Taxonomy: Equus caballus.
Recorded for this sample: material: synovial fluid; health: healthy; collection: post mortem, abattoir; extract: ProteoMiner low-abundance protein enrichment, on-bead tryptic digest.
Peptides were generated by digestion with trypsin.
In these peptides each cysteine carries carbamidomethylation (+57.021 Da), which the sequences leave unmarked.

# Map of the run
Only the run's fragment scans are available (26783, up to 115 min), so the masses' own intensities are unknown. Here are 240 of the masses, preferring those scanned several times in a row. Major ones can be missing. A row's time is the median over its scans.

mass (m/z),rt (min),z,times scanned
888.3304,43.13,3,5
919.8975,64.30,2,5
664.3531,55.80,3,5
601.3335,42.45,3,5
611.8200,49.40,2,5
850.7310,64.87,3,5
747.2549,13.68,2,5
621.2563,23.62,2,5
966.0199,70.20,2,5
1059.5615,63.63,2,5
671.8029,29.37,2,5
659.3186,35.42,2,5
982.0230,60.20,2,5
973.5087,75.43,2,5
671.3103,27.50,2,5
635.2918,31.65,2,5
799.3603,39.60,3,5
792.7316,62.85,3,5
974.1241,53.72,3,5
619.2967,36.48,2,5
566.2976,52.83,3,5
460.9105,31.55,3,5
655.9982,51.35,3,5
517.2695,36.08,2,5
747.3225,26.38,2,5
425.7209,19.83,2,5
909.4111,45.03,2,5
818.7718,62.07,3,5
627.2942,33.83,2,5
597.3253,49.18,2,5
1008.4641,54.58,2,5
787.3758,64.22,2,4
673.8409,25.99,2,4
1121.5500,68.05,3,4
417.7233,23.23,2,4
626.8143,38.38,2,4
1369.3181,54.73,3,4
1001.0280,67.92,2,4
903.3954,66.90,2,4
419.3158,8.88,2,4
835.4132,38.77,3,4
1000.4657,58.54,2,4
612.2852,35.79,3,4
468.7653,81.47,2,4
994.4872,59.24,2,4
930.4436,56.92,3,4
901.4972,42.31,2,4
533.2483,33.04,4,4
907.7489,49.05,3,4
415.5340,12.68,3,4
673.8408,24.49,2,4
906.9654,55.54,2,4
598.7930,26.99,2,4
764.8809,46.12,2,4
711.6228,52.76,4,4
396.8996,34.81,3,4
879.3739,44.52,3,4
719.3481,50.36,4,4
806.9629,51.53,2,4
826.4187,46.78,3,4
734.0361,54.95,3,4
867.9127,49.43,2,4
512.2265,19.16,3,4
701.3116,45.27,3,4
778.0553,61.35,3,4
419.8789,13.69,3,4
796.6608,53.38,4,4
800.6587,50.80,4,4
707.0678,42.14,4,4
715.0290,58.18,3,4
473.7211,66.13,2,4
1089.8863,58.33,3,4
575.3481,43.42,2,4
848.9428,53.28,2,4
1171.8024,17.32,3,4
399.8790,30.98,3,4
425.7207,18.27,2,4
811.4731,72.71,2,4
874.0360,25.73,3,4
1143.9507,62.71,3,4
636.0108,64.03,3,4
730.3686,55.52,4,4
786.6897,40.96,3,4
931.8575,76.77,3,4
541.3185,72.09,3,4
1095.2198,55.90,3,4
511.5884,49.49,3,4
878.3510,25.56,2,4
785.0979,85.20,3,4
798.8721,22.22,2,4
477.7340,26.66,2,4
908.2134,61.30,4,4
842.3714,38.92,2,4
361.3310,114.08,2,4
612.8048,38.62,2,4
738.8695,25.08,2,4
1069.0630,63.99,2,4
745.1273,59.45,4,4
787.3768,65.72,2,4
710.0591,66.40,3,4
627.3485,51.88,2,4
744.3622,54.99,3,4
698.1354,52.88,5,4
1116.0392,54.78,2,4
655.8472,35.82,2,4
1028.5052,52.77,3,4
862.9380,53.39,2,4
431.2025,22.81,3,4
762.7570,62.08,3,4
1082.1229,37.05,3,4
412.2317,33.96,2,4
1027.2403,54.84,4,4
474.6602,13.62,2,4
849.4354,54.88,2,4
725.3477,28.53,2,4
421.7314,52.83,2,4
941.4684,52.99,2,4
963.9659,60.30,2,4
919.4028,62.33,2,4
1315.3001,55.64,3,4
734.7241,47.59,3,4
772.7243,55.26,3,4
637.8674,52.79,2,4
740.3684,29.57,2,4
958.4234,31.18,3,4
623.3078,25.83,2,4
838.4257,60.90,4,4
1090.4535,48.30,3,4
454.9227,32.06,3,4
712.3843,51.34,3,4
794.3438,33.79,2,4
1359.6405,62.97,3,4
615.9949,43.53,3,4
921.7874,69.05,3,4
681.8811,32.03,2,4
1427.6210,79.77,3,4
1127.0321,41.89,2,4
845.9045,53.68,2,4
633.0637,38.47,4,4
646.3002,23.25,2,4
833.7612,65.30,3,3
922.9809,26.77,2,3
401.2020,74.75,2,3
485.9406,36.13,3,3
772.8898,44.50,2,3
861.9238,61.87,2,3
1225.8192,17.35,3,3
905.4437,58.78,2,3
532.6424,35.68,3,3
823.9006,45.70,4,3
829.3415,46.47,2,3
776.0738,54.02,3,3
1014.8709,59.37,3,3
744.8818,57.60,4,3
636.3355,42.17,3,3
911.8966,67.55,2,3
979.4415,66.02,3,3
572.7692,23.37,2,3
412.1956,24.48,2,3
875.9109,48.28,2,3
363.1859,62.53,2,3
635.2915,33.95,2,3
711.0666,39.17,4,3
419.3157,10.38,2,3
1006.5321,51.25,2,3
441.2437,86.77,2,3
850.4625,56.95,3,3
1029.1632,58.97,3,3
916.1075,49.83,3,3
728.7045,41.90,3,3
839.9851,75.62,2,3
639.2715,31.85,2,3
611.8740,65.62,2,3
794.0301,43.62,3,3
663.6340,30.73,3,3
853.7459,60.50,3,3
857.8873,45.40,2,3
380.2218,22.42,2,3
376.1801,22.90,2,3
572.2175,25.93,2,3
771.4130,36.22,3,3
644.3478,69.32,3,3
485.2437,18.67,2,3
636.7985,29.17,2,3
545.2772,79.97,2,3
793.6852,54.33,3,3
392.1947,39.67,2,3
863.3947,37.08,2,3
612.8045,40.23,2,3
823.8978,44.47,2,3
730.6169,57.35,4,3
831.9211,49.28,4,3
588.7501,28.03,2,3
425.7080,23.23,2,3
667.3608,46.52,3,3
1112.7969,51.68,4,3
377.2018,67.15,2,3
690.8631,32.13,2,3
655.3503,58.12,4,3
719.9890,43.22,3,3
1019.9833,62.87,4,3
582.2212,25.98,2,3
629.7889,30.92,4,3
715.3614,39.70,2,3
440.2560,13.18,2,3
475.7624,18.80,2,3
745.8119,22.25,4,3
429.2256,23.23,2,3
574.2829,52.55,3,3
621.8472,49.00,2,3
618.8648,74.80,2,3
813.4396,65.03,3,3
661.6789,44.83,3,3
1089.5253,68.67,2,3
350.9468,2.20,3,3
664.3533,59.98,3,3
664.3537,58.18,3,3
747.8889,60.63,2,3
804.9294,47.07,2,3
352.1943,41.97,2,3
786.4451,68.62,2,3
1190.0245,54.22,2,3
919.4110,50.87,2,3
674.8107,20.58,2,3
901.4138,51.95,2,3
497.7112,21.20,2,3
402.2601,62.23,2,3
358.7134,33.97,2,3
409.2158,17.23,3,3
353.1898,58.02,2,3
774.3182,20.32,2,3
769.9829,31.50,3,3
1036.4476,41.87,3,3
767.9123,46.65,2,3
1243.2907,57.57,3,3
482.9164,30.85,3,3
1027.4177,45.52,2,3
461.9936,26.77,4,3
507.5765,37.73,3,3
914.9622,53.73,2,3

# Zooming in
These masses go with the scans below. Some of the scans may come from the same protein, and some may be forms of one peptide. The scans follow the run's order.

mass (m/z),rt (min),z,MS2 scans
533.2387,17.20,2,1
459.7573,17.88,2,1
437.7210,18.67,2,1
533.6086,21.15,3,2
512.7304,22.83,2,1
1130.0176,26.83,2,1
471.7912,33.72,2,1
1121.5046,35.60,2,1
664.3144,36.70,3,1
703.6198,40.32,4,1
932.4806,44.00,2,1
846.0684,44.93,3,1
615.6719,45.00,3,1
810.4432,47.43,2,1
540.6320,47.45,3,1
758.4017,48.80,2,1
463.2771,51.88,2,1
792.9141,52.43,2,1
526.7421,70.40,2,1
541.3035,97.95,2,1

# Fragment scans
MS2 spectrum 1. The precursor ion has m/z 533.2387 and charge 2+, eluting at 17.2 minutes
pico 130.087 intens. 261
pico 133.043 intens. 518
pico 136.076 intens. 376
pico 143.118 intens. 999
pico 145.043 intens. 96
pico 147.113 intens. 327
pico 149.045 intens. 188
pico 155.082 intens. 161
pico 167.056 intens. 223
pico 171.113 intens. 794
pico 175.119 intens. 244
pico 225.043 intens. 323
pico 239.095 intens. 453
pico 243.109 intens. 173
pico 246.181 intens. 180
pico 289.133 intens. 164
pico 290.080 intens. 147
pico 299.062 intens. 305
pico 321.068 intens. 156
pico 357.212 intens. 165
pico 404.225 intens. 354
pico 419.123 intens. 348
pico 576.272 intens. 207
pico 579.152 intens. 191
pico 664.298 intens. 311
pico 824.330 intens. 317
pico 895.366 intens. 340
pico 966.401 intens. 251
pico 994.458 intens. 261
Possible sequences: {"VAACCEEVK": "99%"}
Peak annotations: 147.11 y1 | 246.18 y2 | 664.30 y5 | 824.33 y6 | 895.37 y7 | 966.40 y8 | 171.11 b2 | 130.09 y1-17 | 357.21 y3-18 | 143.12 a2 | 290.08 CE internal | 321.07 CC internal | 419.12 CEE internal | 579.15 CCEE internal | 133.04 C(cam) immonium

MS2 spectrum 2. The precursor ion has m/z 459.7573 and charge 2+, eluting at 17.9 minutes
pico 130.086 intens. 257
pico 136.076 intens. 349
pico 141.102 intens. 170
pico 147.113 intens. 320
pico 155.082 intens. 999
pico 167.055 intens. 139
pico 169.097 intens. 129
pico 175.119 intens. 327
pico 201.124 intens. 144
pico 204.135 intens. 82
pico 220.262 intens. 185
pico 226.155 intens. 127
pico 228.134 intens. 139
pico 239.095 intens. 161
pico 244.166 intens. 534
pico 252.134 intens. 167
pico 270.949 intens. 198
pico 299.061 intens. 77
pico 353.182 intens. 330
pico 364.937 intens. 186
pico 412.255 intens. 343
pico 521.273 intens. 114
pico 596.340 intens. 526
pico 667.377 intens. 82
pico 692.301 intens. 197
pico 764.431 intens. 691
Possible sequences: {"GPPAPSPAPK": "99%"}
Peak annotations: 147.11 y1 | 244.17 y2 | 412.26 y4 | 596.34 y6 | 667.38 y7 | 764.43 y8 | 155.08 b2 | 252.13 b3 | 130.09 y1-17 | 226.16 y2-18 | 141.10 PA-28 internal | 169.10 PA internal | 353.18 PAPS internal | 521.27 PAPSPA internal

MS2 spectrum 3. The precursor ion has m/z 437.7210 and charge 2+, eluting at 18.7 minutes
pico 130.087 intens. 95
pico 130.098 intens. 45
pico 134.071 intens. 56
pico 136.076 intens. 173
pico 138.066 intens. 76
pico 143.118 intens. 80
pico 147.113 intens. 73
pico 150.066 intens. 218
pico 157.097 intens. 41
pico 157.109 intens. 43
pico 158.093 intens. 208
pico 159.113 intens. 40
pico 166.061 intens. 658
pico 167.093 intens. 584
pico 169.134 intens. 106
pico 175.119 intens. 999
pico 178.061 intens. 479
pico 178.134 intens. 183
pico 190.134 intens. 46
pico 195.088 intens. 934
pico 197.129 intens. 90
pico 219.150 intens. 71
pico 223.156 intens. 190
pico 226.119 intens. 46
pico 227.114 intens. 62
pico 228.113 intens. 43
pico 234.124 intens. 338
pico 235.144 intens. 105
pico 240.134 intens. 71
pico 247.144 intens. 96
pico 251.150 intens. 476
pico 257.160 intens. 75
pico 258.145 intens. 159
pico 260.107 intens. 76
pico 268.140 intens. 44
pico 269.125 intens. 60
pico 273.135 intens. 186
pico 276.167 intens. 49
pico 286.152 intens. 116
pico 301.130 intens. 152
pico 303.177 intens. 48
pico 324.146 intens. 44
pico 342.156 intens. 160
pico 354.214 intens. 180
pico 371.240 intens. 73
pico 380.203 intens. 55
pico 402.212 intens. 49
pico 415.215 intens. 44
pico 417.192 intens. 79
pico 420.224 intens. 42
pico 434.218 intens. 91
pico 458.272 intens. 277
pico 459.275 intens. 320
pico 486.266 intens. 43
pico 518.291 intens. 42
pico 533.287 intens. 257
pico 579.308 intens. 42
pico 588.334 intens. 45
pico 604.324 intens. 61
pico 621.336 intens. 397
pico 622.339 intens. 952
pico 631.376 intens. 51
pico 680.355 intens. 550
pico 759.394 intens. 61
Possible sequences: {"GHFVMQR": "99%"}
Peak annotations: 175.12 y1 | 303.18 y2 | 434.22 y3 | 533.29 y4 | 680.36 y5 | 195.09 b2 | 342.16 b3 | 157.11 y1-18 | 158.09 y1-17 | 286.15 y2-17 | 417.19 y3-17 | 324.15 b3-18 | 167.09 a2

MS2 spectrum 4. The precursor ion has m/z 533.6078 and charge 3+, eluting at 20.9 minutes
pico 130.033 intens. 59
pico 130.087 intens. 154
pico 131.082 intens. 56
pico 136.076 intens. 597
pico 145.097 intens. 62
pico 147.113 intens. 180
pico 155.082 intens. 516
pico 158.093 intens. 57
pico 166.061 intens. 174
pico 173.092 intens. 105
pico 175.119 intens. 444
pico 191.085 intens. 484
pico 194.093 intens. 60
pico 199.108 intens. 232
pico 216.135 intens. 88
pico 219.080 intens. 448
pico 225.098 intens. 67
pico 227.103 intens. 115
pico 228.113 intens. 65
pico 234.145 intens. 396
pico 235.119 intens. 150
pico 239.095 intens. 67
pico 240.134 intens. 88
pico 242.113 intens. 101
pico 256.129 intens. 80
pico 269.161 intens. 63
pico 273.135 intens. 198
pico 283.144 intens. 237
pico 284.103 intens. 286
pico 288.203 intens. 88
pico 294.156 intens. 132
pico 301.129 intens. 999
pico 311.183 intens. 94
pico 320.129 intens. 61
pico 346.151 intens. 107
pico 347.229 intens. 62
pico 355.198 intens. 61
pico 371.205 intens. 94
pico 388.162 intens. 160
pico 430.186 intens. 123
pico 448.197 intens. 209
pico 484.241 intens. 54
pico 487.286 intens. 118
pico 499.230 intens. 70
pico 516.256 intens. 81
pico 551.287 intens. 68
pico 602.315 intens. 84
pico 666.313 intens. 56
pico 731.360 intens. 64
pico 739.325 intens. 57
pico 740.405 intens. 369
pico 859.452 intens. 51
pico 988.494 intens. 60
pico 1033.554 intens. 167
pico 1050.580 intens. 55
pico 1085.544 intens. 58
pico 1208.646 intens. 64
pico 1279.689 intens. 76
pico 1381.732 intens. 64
Possible sequences: {"M(ox)ATASAPGRPGPNSLR": "85%"}
Peak annotations: 175.12 y1 | 288.20 y2 | 740.41 y7 | 1050.58 y10 | 1208.65 y12 | 1279.69 y13 | 219.08 b2 | 320.13 b3 | 158.09 y1-17 | 1033.55 y10-17 | 155.08 b2-64 | 256.13 b3-64 | 191.09 a2 | 311.18 PGR internal

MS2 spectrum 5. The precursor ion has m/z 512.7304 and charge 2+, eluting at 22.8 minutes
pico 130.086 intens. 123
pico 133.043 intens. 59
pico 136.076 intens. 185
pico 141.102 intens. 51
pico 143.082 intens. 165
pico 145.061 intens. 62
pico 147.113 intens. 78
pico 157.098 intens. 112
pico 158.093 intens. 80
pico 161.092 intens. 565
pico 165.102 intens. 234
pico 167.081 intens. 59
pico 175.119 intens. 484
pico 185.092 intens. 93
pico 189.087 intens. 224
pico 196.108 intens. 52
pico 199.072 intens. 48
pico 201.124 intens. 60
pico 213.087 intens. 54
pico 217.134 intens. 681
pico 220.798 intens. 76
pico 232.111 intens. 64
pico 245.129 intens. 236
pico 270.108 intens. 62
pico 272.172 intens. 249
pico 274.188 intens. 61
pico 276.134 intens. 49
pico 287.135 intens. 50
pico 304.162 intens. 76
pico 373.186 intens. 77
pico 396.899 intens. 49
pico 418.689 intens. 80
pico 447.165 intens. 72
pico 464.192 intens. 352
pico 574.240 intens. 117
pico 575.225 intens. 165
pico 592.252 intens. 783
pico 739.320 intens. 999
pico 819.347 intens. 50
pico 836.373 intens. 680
Possible sequences: {"TSPFQCER": "99%"}
Peak annotations: 175.12 y1 | 304.16 y2 | 464.19 y3 | 592.25 y4 | 739.32 y5 | 836.37 y6 | 418.69 y6^2+ | 189.09 b2 | 158.09 y1-17 | 287.14 y2-17 | 447.17 y3-17 | 574.24 y4-18 | 575.23 y4-17 | 819.35 y6-17 | 161.09 a2 | 157.10 SP-28 internal | 167.08 SP-18 internal | 185.09 SP internal | 217.13 PF-28 internal | 245.13 PF internal | 276.13 FQ internal | 373.19 PFQ internal | 133.04 C(cam) immonium

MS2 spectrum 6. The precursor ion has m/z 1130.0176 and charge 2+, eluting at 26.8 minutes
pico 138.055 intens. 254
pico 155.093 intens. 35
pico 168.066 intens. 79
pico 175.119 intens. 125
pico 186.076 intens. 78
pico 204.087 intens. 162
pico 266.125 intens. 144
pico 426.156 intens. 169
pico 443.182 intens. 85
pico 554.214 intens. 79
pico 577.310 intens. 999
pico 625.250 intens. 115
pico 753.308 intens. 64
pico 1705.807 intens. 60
Possible sequences: {"CQHQAQTAAAEGSVAGDPAFSR": "90%"}
Peak annotations: 175.12 y1 | 577.31 y5 | 1705.81 y18 | 426.16 b3 | 554.21 b4 | 625.25 b5 | 753.31 b6 | 266.13 QH internal

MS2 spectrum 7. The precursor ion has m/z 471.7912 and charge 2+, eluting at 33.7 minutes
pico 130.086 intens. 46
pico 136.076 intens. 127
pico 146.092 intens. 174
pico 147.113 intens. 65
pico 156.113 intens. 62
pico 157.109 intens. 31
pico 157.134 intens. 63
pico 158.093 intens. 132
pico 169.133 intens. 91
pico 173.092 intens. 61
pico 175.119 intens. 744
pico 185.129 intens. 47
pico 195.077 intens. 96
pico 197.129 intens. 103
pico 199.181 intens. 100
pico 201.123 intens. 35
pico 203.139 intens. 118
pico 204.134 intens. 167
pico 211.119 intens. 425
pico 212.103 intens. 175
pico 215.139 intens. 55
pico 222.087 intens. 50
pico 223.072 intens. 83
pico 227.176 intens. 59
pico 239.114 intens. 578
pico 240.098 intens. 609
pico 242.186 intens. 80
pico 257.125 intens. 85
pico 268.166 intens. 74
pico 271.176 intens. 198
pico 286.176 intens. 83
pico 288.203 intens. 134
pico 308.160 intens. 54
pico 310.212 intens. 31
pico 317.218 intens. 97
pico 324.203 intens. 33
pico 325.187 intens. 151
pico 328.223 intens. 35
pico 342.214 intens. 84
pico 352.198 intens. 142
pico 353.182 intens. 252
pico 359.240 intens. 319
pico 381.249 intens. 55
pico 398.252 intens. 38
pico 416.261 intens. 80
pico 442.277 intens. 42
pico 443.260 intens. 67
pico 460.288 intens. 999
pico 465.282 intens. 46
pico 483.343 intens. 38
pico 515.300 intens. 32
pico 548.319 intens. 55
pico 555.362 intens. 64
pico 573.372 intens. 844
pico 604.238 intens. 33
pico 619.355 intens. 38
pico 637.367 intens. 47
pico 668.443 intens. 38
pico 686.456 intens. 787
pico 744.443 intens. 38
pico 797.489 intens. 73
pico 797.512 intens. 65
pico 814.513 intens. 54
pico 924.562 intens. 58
Possible sequences: {"QQLLTAIR": "99%"}
Peak annotations: 175.12 y1 | 288.20 y2 | 359.24 y3 | 460.29 y4 | 573.37 y5 | 686.46 y6 | 814.51 y7 | 257.13 b2 | 157.11 y1-18 | 158.09 y1-17 | 271.18 y2-17 | 442.28 y4-18 | 443.26 y4-17 | 555.36 y5-18 | 668.44 y6-18 | 797.49 y7-17 | 239.11 b2-18 | 240.10 b2-17 | 352.20 b3-18 | 353.18 b3-17 | 465.28 b4-18 | 637.37 b6-18 | 342.21 a3 | 157.13 AI-28 internal | 173.09 TA internal | 185.13 AI internal | 197.13 LT-18 internal | 199.18 LL-28 internal | 215.14 LT internal | 227.18 LL internal | 268.17 LTA-18 internal | 286.18 LTA internal | 310.21 LLT-18 internal | 328.22 LLT internal

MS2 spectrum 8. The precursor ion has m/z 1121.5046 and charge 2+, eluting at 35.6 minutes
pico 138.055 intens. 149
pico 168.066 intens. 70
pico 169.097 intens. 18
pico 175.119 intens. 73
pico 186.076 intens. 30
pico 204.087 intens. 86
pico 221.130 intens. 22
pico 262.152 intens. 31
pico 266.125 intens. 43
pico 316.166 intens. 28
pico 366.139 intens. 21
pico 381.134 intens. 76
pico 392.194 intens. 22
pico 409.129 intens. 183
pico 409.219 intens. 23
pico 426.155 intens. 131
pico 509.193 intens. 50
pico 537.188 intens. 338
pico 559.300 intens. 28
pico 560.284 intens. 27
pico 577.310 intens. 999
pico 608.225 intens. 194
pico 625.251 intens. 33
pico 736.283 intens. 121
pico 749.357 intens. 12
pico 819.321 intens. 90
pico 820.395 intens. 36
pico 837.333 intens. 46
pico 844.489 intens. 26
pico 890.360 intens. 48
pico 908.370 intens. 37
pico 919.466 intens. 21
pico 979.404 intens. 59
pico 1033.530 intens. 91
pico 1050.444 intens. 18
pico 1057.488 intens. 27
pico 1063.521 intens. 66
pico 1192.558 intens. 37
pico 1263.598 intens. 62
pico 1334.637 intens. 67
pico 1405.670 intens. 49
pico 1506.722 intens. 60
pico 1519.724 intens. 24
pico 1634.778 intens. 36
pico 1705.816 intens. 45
Relative to scan 6, this peptide measures about 17.03 Da lighter. The peaks in common include that scan's b3, y1, y5 and y18. Shifted by that mass: that scan's b4 to 537.19, b5 to 608.23, b6 to 736.28.
Possible sequences: {"CQHQ(-nh3)AQTAAAEGSVAGDPAFSR": "60%", "CQ(-nh3)HQAQTAAAEGSVAGDPAFSR": "15%"}
The doubt is over which residue is modified.
Peak annotations (best match): 175.12 y1 | 262.15 y2 | 409.22 y3 | 577.31 y5 | 749.36 y7 | 820.40 y8 | 919.47 y9 | 1063.52 y11 | 1192.56 y12 | 1263.60 y13 | 1334.64 y14 | 1405.67 y15 | 1506.72 y16 | 1634.78 y17 | 1705.82 y18 | 426.16 b3 | 537.19 b4 | 608.23 b5 | 736.28 b6 | 837.33 b7 | 908.37 b8 | 979.40 b9 | 1050.44 b10 | 392.19 y3-17 | 559.30 y5-18 | 560.28 y5-17 | 409.13 b3-17 | 819.32 b7-18 | 890.36 b8-18 | 509.19 a4 | 169.10 PA internal | 266.13 QH internal | 316.17 PAF internal

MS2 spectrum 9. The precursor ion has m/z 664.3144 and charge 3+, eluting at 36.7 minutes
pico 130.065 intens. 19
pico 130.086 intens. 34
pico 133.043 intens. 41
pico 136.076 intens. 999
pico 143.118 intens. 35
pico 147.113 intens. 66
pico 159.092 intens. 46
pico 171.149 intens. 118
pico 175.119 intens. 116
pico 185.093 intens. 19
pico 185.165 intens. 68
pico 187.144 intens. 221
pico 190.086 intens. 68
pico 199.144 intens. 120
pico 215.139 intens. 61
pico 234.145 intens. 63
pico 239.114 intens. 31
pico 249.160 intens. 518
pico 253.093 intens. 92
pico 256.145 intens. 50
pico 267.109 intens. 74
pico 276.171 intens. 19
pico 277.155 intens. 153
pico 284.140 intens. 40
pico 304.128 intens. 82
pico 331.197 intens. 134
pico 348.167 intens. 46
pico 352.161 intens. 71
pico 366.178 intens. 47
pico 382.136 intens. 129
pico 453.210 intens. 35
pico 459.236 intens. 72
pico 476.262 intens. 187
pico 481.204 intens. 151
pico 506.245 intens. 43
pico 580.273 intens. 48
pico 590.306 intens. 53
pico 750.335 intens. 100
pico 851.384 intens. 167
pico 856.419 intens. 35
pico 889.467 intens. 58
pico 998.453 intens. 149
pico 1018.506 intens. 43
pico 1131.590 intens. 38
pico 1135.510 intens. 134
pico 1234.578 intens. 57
Possible sequences: {"YLVDHEVHFTCNPGFR": "99%"}
Peak annotations: 175.12 y1 | 476.26 y4 | 590.31 y5 | 750.34 y6 | 851.38 y7 | 998.45 y8 | 1135.51 y9 | 1234.58 y10 | 277.16 b2 | 856.42 b7 | 459.24 y4-17 | 249.16 a2 | 239.11 HE-28 internal | 253.09 DH internal | 267.11 HE internal | 348.17 HEV-18 internal | 352.16 VDH internal | 366.18 HEV internal | 382.14 DHE internal | 481.20 VDHE internal | 133.04 C(cam) immonium | 136.08 Y immonium

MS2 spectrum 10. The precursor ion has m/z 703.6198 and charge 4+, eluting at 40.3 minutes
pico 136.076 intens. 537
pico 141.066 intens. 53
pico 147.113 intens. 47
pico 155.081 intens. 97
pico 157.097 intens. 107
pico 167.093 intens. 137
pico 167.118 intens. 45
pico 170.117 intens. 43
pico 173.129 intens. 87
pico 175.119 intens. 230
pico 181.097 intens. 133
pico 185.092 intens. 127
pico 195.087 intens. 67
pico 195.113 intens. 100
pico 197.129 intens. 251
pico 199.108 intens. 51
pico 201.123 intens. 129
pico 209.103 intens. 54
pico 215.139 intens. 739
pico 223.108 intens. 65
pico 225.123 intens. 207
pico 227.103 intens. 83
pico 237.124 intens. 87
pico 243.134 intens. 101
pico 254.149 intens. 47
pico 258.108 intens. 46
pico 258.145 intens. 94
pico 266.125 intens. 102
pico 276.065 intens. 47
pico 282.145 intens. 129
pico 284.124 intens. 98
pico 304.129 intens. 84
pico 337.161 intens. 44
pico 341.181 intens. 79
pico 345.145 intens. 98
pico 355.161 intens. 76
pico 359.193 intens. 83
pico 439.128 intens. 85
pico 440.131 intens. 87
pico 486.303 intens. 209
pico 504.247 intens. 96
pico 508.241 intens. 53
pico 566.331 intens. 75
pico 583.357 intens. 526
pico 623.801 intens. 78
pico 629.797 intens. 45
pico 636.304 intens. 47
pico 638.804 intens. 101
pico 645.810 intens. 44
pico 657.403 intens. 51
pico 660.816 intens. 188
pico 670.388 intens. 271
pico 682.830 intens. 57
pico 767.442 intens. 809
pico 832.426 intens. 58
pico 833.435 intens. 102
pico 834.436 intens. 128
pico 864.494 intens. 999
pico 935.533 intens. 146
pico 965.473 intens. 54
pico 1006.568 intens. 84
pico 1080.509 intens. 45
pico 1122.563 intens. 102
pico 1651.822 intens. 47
Possible sequences: {"ELGPEQLTHHLQEVGHAAPPSPPLTR": "90%"}
Peak annotations: 175.12 y1 | 486.30 y4 | 583.36 y5 | 670.39 y6 | 767.44 y7 | 864.49 y8 | 935.53 y9 | 1006.57 y10 | 243.13 b2 | 566.33 y5-17 | 225.12 b2-18 | 282.15 b3-18 | 508.24 b5-18 | 636.30 b6-18 | 1651.82 b15-17 | 965.47 b18-18^2+ | 215.14 a2 | 155.08 GP internal | 157.10 VG internal | 167.09 GH-28 internal | 167.12 PP-28 internal | 185.09 PS internal | 195.09 GH internal | 195.11 PP internal | 199.11 PE-28 internal | 209.10 HA internal | 227.10 PE internal | 258.11 EQ internal | 266.13 GHA internal | 284.12 GPE internal | 337.16 GHAA internal | 355.16 PEQ internal

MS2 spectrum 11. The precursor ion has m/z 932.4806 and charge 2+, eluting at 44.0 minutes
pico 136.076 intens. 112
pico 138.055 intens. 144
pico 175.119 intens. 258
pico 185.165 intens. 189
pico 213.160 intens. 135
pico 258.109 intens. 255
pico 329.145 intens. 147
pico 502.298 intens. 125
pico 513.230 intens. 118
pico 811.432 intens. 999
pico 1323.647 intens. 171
Possible sequences: {"VLAGEAPSVNDPPDVLDR": "90%"}
Peak annotations: 175.12 y1 | 502.30 y4 | 811.43 y7 | 1323.65 y12 | 213.16 b2 | 185.17 a2 | 258.11 AGE internal | 329.15 VND internal | 513.23 PSVND internal

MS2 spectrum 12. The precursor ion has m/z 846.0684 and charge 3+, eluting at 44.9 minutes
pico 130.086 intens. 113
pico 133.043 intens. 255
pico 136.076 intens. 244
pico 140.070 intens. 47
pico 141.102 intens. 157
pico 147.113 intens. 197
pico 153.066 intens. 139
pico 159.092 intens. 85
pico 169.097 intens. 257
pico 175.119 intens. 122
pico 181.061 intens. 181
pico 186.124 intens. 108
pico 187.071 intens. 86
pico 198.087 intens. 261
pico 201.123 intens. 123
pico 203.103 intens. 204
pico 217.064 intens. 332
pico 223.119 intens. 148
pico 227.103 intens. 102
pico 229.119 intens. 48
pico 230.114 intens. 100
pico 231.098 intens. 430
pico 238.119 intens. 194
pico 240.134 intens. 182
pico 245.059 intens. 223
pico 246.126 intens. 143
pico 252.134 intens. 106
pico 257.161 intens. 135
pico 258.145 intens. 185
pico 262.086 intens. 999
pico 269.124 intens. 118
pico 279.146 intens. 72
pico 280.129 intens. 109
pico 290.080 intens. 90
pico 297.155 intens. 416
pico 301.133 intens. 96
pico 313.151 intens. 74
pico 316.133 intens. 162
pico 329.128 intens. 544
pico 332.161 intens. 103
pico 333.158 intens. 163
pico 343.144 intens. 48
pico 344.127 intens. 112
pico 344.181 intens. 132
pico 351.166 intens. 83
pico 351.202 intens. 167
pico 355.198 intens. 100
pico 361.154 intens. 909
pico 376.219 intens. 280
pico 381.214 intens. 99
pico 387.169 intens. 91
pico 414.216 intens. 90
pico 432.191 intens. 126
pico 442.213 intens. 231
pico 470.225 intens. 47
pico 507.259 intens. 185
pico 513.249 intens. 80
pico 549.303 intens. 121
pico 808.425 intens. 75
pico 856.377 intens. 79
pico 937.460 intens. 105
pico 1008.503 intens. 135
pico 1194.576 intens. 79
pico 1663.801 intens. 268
Possible sequences: {"M(ox)NVAPACLPEKDWAESTLMTQK": "99%"}
Peak annotations: 147.11 y1 | 376.22 y3 | 507.26 y4 | 808.43 y7 | 937.46 y8 | 1008.50 y9 | 1194.58 y10 | 1663.80 y14 | 262.09 b2 | 361.15 b3 | 432.19 b4 | 130.09 y1-17 | 257.16 y2-18 | 258.15 y2-17 | 198.09 b2-64 | 245.06 b2-17 | 297.16 b3-64 | 343.14 b3-18 | 344.13 b3-17 | 856.38 b8-17 | 333.16 a3 | 240.13 APA internal | 329.13 PAC internal | 355.20 PEK internal | 387.17 WAE internal | 442.21 PACL internal | 470.23 PEKD internal | 133.04 C(cam) immonium | 159.09 W immonium

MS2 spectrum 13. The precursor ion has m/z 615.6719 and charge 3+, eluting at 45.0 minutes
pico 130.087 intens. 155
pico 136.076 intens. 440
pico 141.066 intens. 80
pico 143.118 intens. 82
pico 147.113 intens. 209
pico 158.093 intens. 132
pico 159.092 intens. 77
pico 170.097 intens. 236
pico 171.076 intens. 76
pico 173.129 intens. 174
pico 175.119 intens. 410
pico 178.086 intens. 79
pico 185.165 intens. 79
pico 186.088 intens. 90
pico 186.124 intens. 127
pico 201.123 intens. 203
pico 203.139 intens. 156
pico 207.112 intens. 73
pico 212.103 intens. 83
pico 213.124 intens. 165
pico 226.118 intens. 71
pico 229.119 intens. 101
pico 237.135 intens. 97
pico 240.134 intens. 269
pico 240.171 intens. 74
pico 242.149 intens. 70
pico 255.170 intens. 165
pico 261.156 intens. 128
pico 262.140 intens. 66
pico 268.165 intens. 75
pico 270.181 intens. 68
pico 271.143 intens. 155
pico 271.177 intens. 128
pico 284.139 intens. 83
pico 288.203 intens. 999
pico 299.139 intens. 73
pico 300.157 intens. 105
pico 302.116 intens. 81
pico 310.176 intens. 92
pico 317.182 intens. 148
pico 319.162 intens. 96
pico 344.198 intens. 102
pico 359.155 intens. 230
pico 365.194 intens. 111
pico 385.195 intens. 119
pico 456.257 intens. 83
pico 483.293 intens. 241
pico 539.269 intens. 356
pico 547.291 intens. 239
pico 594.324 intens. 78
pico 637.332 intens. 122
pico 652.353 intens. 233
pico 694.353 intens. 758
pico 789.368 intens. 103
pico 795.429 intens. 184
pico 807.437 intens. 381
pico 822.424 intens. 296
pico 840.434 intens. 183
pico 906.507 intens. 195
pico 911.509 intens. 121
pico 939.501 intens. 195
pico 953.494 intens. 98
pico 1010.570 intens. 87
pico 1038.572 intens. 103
Possible sequences: {"NRNPGISTVVLGAYDLR": "99%"}
Peak annotations: 175.12 y1 | 288.20 y2 | 637.33 y5 | 694.35 y6 | 807.44 y7 | 906.51 y8 | 385.20 b3 | 539.27 b5 | 652.35 b6 | 840.43 b8 | 939.50 b9 | 1038.57 b10 | 158.09 y1-17 | 271.18 y2-17 | 822.42 b8-18 | 911.51 a9 | 1010.57 a10 | 173.13 IS-28 internal | 201.12 IS internal | 212.10 NP internal | 229.12 DL internal | 242.15 LGA internal | 268.17 PGI internal | 270.18 VLG internal | 136.08 Y immonium

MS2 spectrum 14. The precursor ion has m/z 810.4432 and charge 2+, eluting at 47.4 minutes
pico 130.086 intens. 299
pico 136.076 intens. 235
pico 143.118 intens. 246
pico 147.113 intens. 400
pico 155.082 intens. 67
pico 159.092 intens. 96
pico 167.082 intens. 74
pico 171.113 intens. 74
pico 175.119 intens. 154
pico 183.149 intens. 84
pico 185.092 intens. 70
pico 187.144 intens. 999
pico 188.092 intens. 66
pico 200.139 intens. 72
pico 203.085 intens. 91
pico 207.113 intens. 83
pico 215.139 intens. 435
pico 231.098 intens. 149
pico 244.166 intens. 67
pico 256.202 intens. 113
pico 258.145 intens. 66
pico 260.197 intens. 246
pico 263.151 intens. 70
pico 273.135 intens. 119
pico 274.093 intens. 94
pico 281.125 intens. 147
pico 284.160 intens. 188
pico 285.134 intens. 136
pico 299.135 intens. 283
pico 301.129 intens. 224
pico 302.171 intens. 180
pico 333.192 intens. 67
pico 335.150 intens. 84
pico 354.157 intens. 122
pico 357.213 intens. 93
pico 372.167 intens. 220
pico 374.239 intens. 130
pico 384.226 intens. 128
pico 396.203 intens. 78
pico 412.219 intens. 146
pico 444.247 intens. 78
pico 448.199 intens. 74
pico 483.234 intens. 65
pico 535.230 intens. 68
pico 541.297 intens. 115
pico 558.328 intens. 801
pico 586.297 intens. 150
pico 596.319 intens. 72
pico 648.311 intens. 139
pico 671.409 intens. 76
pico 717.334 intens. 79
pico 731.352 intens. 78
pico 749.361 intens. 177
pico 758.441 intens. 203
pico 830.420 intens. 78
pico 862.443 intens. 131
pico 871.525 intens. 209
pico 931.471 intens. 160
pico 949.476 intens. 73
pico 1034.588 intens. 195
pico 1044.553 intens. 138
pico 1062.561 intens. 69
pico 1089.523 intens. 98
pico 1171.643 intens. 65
Possible sequences: {"TISFHYLSLPSNLK": "99%"}
Peak annotations: 147.11 y1 | 260.20 y2 | 374.24 y3 | 558.33 y5 | 671.41 y6 | 758.44 y7 | 871.53 y8 | 1034.59 y9 | 1171.64 y10 | 215.14 b2 | 302.17 b3 | 586.30 b5 | 749.36 b6 | 862.44 b7 | 949.48 b8 | 1062.56 b9 | 130.09 y1-17 | 357.21 y3-17 | 444.25 y4-17 | 541.30 y5-17 | 284.16 b3-18 | 731.35 b6-18 | 931.47 b8-18 | 1044.55 b9-18 | 187.14 a2 | 167.08 PS-18 internal | 185.09 PS internal | 273.14 HY-28 internal | 281.13 PSN-18 internal | 285.13 FH internal | 299.14 PSN internal | 301.13 HY internal | 354.16 SFH-18 internal | 372.17 SFH internal | 412.22 LPSN internal | 448.20 FHY internal | 535.23 SFHY internal | 136.08 Y immonium

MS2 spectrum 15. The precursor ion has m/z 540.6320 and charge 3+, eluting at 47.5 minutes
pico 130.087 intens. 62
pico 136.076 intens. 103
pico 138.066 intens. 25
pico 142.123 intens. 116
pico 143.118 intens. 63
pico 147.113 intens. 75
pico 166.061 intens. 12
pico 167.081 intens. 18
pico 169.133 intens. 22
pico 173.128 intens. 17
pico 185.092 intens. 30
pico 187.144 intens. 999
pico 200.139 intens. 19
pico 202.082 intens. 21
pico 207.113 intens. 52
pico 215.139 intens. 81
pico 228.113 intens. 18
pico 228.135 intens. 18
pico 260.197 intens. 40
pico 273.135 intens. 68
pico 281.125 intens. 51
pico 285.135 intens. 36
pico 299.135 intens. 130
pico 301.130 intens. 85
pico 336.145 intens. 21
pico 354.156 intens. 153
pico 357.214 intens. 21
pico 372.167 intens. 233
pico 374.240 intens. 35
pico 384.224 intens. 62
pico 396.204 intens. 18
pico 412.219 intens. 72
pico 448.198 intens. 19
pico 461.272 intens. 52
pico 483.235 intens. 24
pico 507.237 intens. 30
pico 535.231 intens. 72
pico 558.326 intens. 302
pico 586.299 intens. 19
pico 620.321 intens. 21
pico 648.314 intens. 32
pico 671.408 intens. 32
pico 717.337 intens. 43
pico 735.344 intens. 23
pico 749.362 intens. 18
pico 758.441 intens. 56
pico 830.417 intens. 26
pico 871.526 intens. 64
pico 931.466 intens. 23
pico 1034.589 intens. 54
Same neutral mass as scan 14, in a different charge state and at about the same time. Recurring here: that scan's y1, y2, y3, y5, y6, y7, y8 and y9.
Possible sequences: {"TISFHYLSLPSNLK": "99%"}
Peak annotations: 147.11 y1 | 260.20 y2 | 374.24 y3 | 461.27 y4 | 558.33 y5 | 671.41 y6 | 758.44 y7 | 871.53 y8 | 1034.59 y9 | 215.14 b2 | 586.30 b5 | 749.36 b6 | 130.09 y1-17 | 357.21 y3-17 | 931.47 b8-18 | 187.14 a2 | 167.08 PS-18 internal | 185.09 PS internal | 200.14 NL-28 internal | 202.08 SN internal | 228.14 NL internal | 273.14 HY-28 internal | 281.13 PSN-18 internal | 285.14 FH internal | 299.14 PSN internal | 301.13 HY internal | 354.16 SFH-18 internal | 372.17 SFH internal | 412.22 LPSN internal | 448.20 FHY internal | 535.23 SFHY internal | 136.08 Y immonium

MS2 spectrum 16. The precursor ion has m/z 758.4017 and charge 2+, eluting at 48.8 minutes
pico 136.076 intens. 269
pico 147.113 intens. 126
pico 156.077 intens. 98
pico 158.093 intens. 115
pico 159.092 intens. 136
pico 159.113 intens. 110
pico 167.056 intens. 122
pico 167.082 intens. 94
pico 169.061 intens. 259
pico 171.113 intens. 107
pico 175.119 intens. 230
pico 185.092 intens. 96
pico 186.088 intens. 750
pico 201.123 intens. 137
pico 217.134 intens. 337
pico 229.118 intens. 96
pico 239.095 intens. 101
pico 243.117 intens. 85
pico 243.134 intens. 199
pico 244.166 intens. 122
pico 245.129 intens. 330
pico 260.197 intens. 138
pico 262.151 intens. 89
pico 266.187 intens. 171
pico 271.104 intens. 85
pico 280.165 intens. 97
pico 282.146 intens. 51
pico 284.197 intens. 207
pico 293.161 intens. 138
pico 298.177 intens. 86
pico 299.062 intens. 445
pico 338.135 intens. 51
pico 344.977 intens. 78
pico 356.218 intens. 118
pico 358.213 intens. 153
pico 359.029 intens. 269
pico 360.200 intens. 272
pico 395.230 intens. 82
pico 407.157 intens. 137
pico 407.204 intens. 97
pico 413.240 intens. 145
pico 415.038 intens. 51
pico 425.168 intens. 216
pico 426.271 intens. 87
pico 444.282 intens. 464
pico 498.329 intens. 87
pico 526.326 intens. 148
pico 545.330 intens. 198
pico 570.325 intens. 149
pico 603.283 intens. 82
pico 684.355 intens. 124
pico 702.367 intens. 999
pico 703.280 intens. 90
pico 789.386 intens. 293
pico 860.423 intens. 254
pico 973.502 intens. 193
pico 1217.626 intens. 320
Possible sequences: {"GQLPFLASVQDQGR": "99%"}
Peak annotations: 175.12 y1 | 360.20 y3 | 603.28 y5 | 789.39 y7 | 860.42 y8 | 973.50 y9 | 1217.63 y11 | 186.09 b2 | 169.06 b2-17 | 282.15 b3-17 | 158.09 a2 | 358.21 LPF internal

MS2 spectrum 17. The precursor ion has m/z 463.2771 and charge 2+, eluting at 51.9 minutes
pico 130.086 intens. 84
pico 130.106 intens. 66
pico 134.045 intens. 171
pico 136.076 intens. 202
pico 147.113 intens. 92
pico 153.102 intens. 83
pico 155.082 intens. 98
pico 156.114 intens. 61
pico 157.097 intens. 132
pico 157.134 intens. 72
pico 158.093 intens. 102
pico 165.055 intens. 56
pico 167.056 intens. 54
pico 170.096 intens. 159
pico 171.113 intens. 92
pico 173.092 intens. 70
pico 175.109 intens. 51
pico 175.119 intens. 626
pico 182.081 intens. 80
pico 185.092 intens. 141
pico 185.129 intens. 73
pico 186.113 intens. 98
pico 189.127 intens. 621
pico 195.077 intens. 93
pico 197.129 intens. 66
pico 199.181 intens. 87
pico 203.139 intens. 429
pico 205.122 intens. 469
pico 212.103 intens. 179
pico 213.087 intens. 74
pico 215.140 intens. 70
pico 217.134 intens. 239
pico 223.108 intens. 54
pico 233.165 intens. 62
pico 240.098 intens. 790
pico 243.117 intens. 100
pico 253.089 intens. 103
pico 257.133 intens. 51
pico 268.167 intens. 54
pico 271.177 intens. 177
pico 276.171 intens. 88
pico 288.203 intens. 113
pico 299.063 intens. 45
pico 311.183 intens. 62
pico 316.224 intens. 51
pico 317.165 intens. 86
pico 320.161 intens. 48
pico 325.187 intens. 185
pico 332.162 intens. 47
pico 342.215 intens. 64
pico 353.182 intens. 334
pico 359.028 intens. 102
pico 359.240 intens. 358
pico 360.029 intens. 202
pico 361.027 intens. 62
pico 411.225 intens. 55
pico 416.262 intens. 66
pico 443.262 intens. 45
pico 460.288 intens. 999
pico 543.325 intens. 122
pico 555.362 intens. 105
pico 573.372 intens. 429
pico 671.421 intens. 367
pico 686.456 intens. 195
Relative to scan 7, the neutral mass is about 17.03 Da lighter. The peaks in common include that scan's y1, y2, y3, y4, y5 and y6. Shifted by that mass: scan 7's b2 to 240.10.
Possible sequences: {"(pyro)-QQLLTAIR": "99%"}
Peak annotations: 175.12 y1 | 288.20 y2 | 359.24 y3 | 460.29 y4 | 573.37 y5 | 686.46 y6 | 240.10 b2 | 353.18 b3 | 158.09 y1-17 | 271.18 y2-17 | 342.22 y3-17 | 443.26 y4-17 | 555.36 y5-18 | 212.10 a2 | 325.19 a3 | 155.08 TA-18 internal | 157.13 AI-28 internal | 173.09 TA internal | 185.13 AI internal | 197.13 LT-18 internal | 215.14 LT internal

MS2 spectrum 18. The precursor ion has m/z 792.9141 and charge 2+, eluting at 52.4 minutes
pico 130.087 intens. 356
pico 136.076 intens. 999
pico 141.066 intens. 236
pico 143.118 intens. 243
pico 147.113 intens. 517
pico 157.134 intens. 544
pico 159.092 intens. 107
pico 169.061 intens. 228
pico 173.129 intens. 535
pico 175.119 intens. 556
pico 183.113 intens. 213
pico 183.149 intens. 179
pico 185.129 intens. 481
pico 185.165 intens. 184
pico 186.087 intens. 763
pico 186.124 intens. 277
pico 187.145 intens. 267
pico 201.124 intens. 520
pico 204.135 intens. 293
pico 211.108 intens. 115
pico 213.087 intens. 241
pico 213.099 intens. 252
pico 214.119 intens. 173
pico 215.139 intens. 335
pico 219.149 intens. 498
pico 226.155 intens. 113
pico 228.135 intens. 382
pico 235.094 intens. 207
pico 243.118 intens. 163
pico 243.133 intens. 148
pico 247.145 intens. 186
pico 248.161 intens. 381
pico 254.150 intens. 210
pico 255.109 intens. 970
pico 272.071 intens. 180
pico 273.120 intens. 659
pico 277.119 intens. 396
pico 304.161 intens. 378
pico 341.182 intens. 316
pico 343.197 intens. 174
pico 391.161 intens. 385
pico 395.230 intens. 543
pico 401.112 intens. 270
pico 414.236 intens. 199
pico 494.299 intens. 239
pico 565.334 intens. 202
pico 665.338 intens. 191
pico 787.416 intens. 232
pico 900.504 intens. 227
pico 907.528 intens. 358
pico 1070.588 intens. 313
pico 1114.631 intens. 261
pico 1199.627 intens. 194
Possible sequences: {"ANSLEYGLTAAVFTK": "90%"}
Peak annotations: 147.11 y1 | 248.16 y2 | 395.23 y3 | 494.30 y4 | 565.33 y5 | 907.53 y9 | 1070.59 y10 | 1199.63 y11 | 186.09 b2 | 273.12 b3 | 130.09 y1-17 | 169.06 b2-17 | 255.11 b3-18 | 343.20 GLTA internal | 136.08 Y immonium

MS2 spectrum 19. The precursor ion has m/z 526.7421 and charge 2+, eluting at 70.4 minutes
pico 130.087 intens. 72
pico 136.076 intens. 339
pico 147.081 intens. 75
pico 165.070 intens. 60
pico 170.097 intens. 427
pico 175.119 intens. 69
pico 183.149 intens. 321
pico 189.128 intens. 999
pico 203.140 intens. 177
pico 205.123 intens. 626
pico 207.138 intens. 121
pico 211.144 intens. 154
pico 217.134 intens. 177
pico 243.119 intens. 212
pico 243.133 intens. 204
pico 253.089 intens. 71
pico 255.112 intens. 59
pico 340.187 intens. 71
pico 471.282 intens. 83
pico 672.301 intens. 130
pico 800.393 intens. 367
Possible sequences: {"DHGETPPSGR": "45%"}
Peak annotations: 175.12 y1 | 800.39 y8 | 253.09 b2

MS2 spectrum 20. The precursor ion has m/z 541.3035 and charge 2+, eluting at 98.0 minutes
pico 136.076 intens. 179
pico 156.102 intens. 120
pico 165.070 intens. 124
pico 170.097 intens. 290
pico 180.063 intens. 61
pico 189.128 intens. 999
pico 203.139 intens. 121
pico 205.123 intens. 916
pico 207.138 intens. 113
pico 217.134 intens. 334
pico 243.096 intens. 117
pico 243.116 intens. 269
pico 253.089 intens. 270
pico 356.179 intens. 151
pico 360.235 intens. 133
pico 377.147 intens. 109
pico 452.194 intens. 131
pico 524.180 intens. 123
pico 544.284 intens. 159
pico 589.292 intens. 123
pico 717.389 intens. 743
Possible sequences: unidentified

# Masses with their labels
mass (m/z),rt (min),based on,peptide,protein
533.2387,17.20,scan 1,VAACCEEVK,ANGPTL7
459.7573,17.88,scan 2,GPPAPSPAPK,ZYX
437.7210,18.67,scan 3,GHFVMQR,FBLN7
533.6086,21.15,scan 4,M(ox)ATASAPGRPGPNSLR,FBLN7
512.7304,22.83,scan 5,TSPFQCER,FBLN7
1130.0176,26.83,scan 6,CQHQAQTAAAEGSVAGDPAFSR,FBLN7
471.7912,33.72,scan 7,QQLLTAIR,FBLN7
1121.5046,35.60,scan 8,CQHQ(-nh3)AQTAAAEGSVAGDPAFSR (uncertain),"FBLN7, if the peptide is right"
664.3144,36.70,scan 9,YLVDHEVHFTCNPGFR,FBLN7
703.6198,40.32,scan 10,ELGPEQLTHHLQEVGHAAPPSPPLTR,ECM1
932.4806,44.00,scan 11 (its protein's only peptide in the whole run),VLAGEAPSVNDPPDVLDR,ILF3 (rests on one peptide)
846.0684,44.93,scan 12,M(ox)NVAPACLPEKDWAESTLMTQK,F10
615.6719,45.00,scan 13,NRNPGISTVVLGAYDLR,AZU1
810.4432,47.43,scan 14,TISFHYLSLPSNLK,FBLN7
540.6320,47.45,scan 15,TISFHYLSLPSNLK,FBLN7
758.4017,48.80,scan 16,GQLPFLASVQDQGR,AZU1
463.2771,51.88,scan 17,(pyro)-QQLLTAIR,FBLN7
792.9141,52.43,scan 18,ANSLEYGLTAAVFTK,ALDH1A3
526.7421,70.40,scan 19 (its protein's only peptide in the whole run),DHGETPPSGR (only a guess),"ZSCAN2, if the peptide is right (rests on one peptide)"
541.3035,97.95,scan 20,unlabelled,-

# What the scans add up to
- Scans 3, 4, 5, 6, 7, 9, 14, 15 and 17: 7 peptides of Fibulin-7 (FBLN7, F6WD07). These scans cover residues 58-65, 124-139, 198-219, 341-348, 364-377, 385-400 and 410-416 of its 467 residues. Scan 8 may belong here too.
- Scans 13 and 16: 2 peptides of Azurocidin (AZU1, A0A3Q2HZX9). These scans cover residues 36-49 and 71-87 of its 262 residues.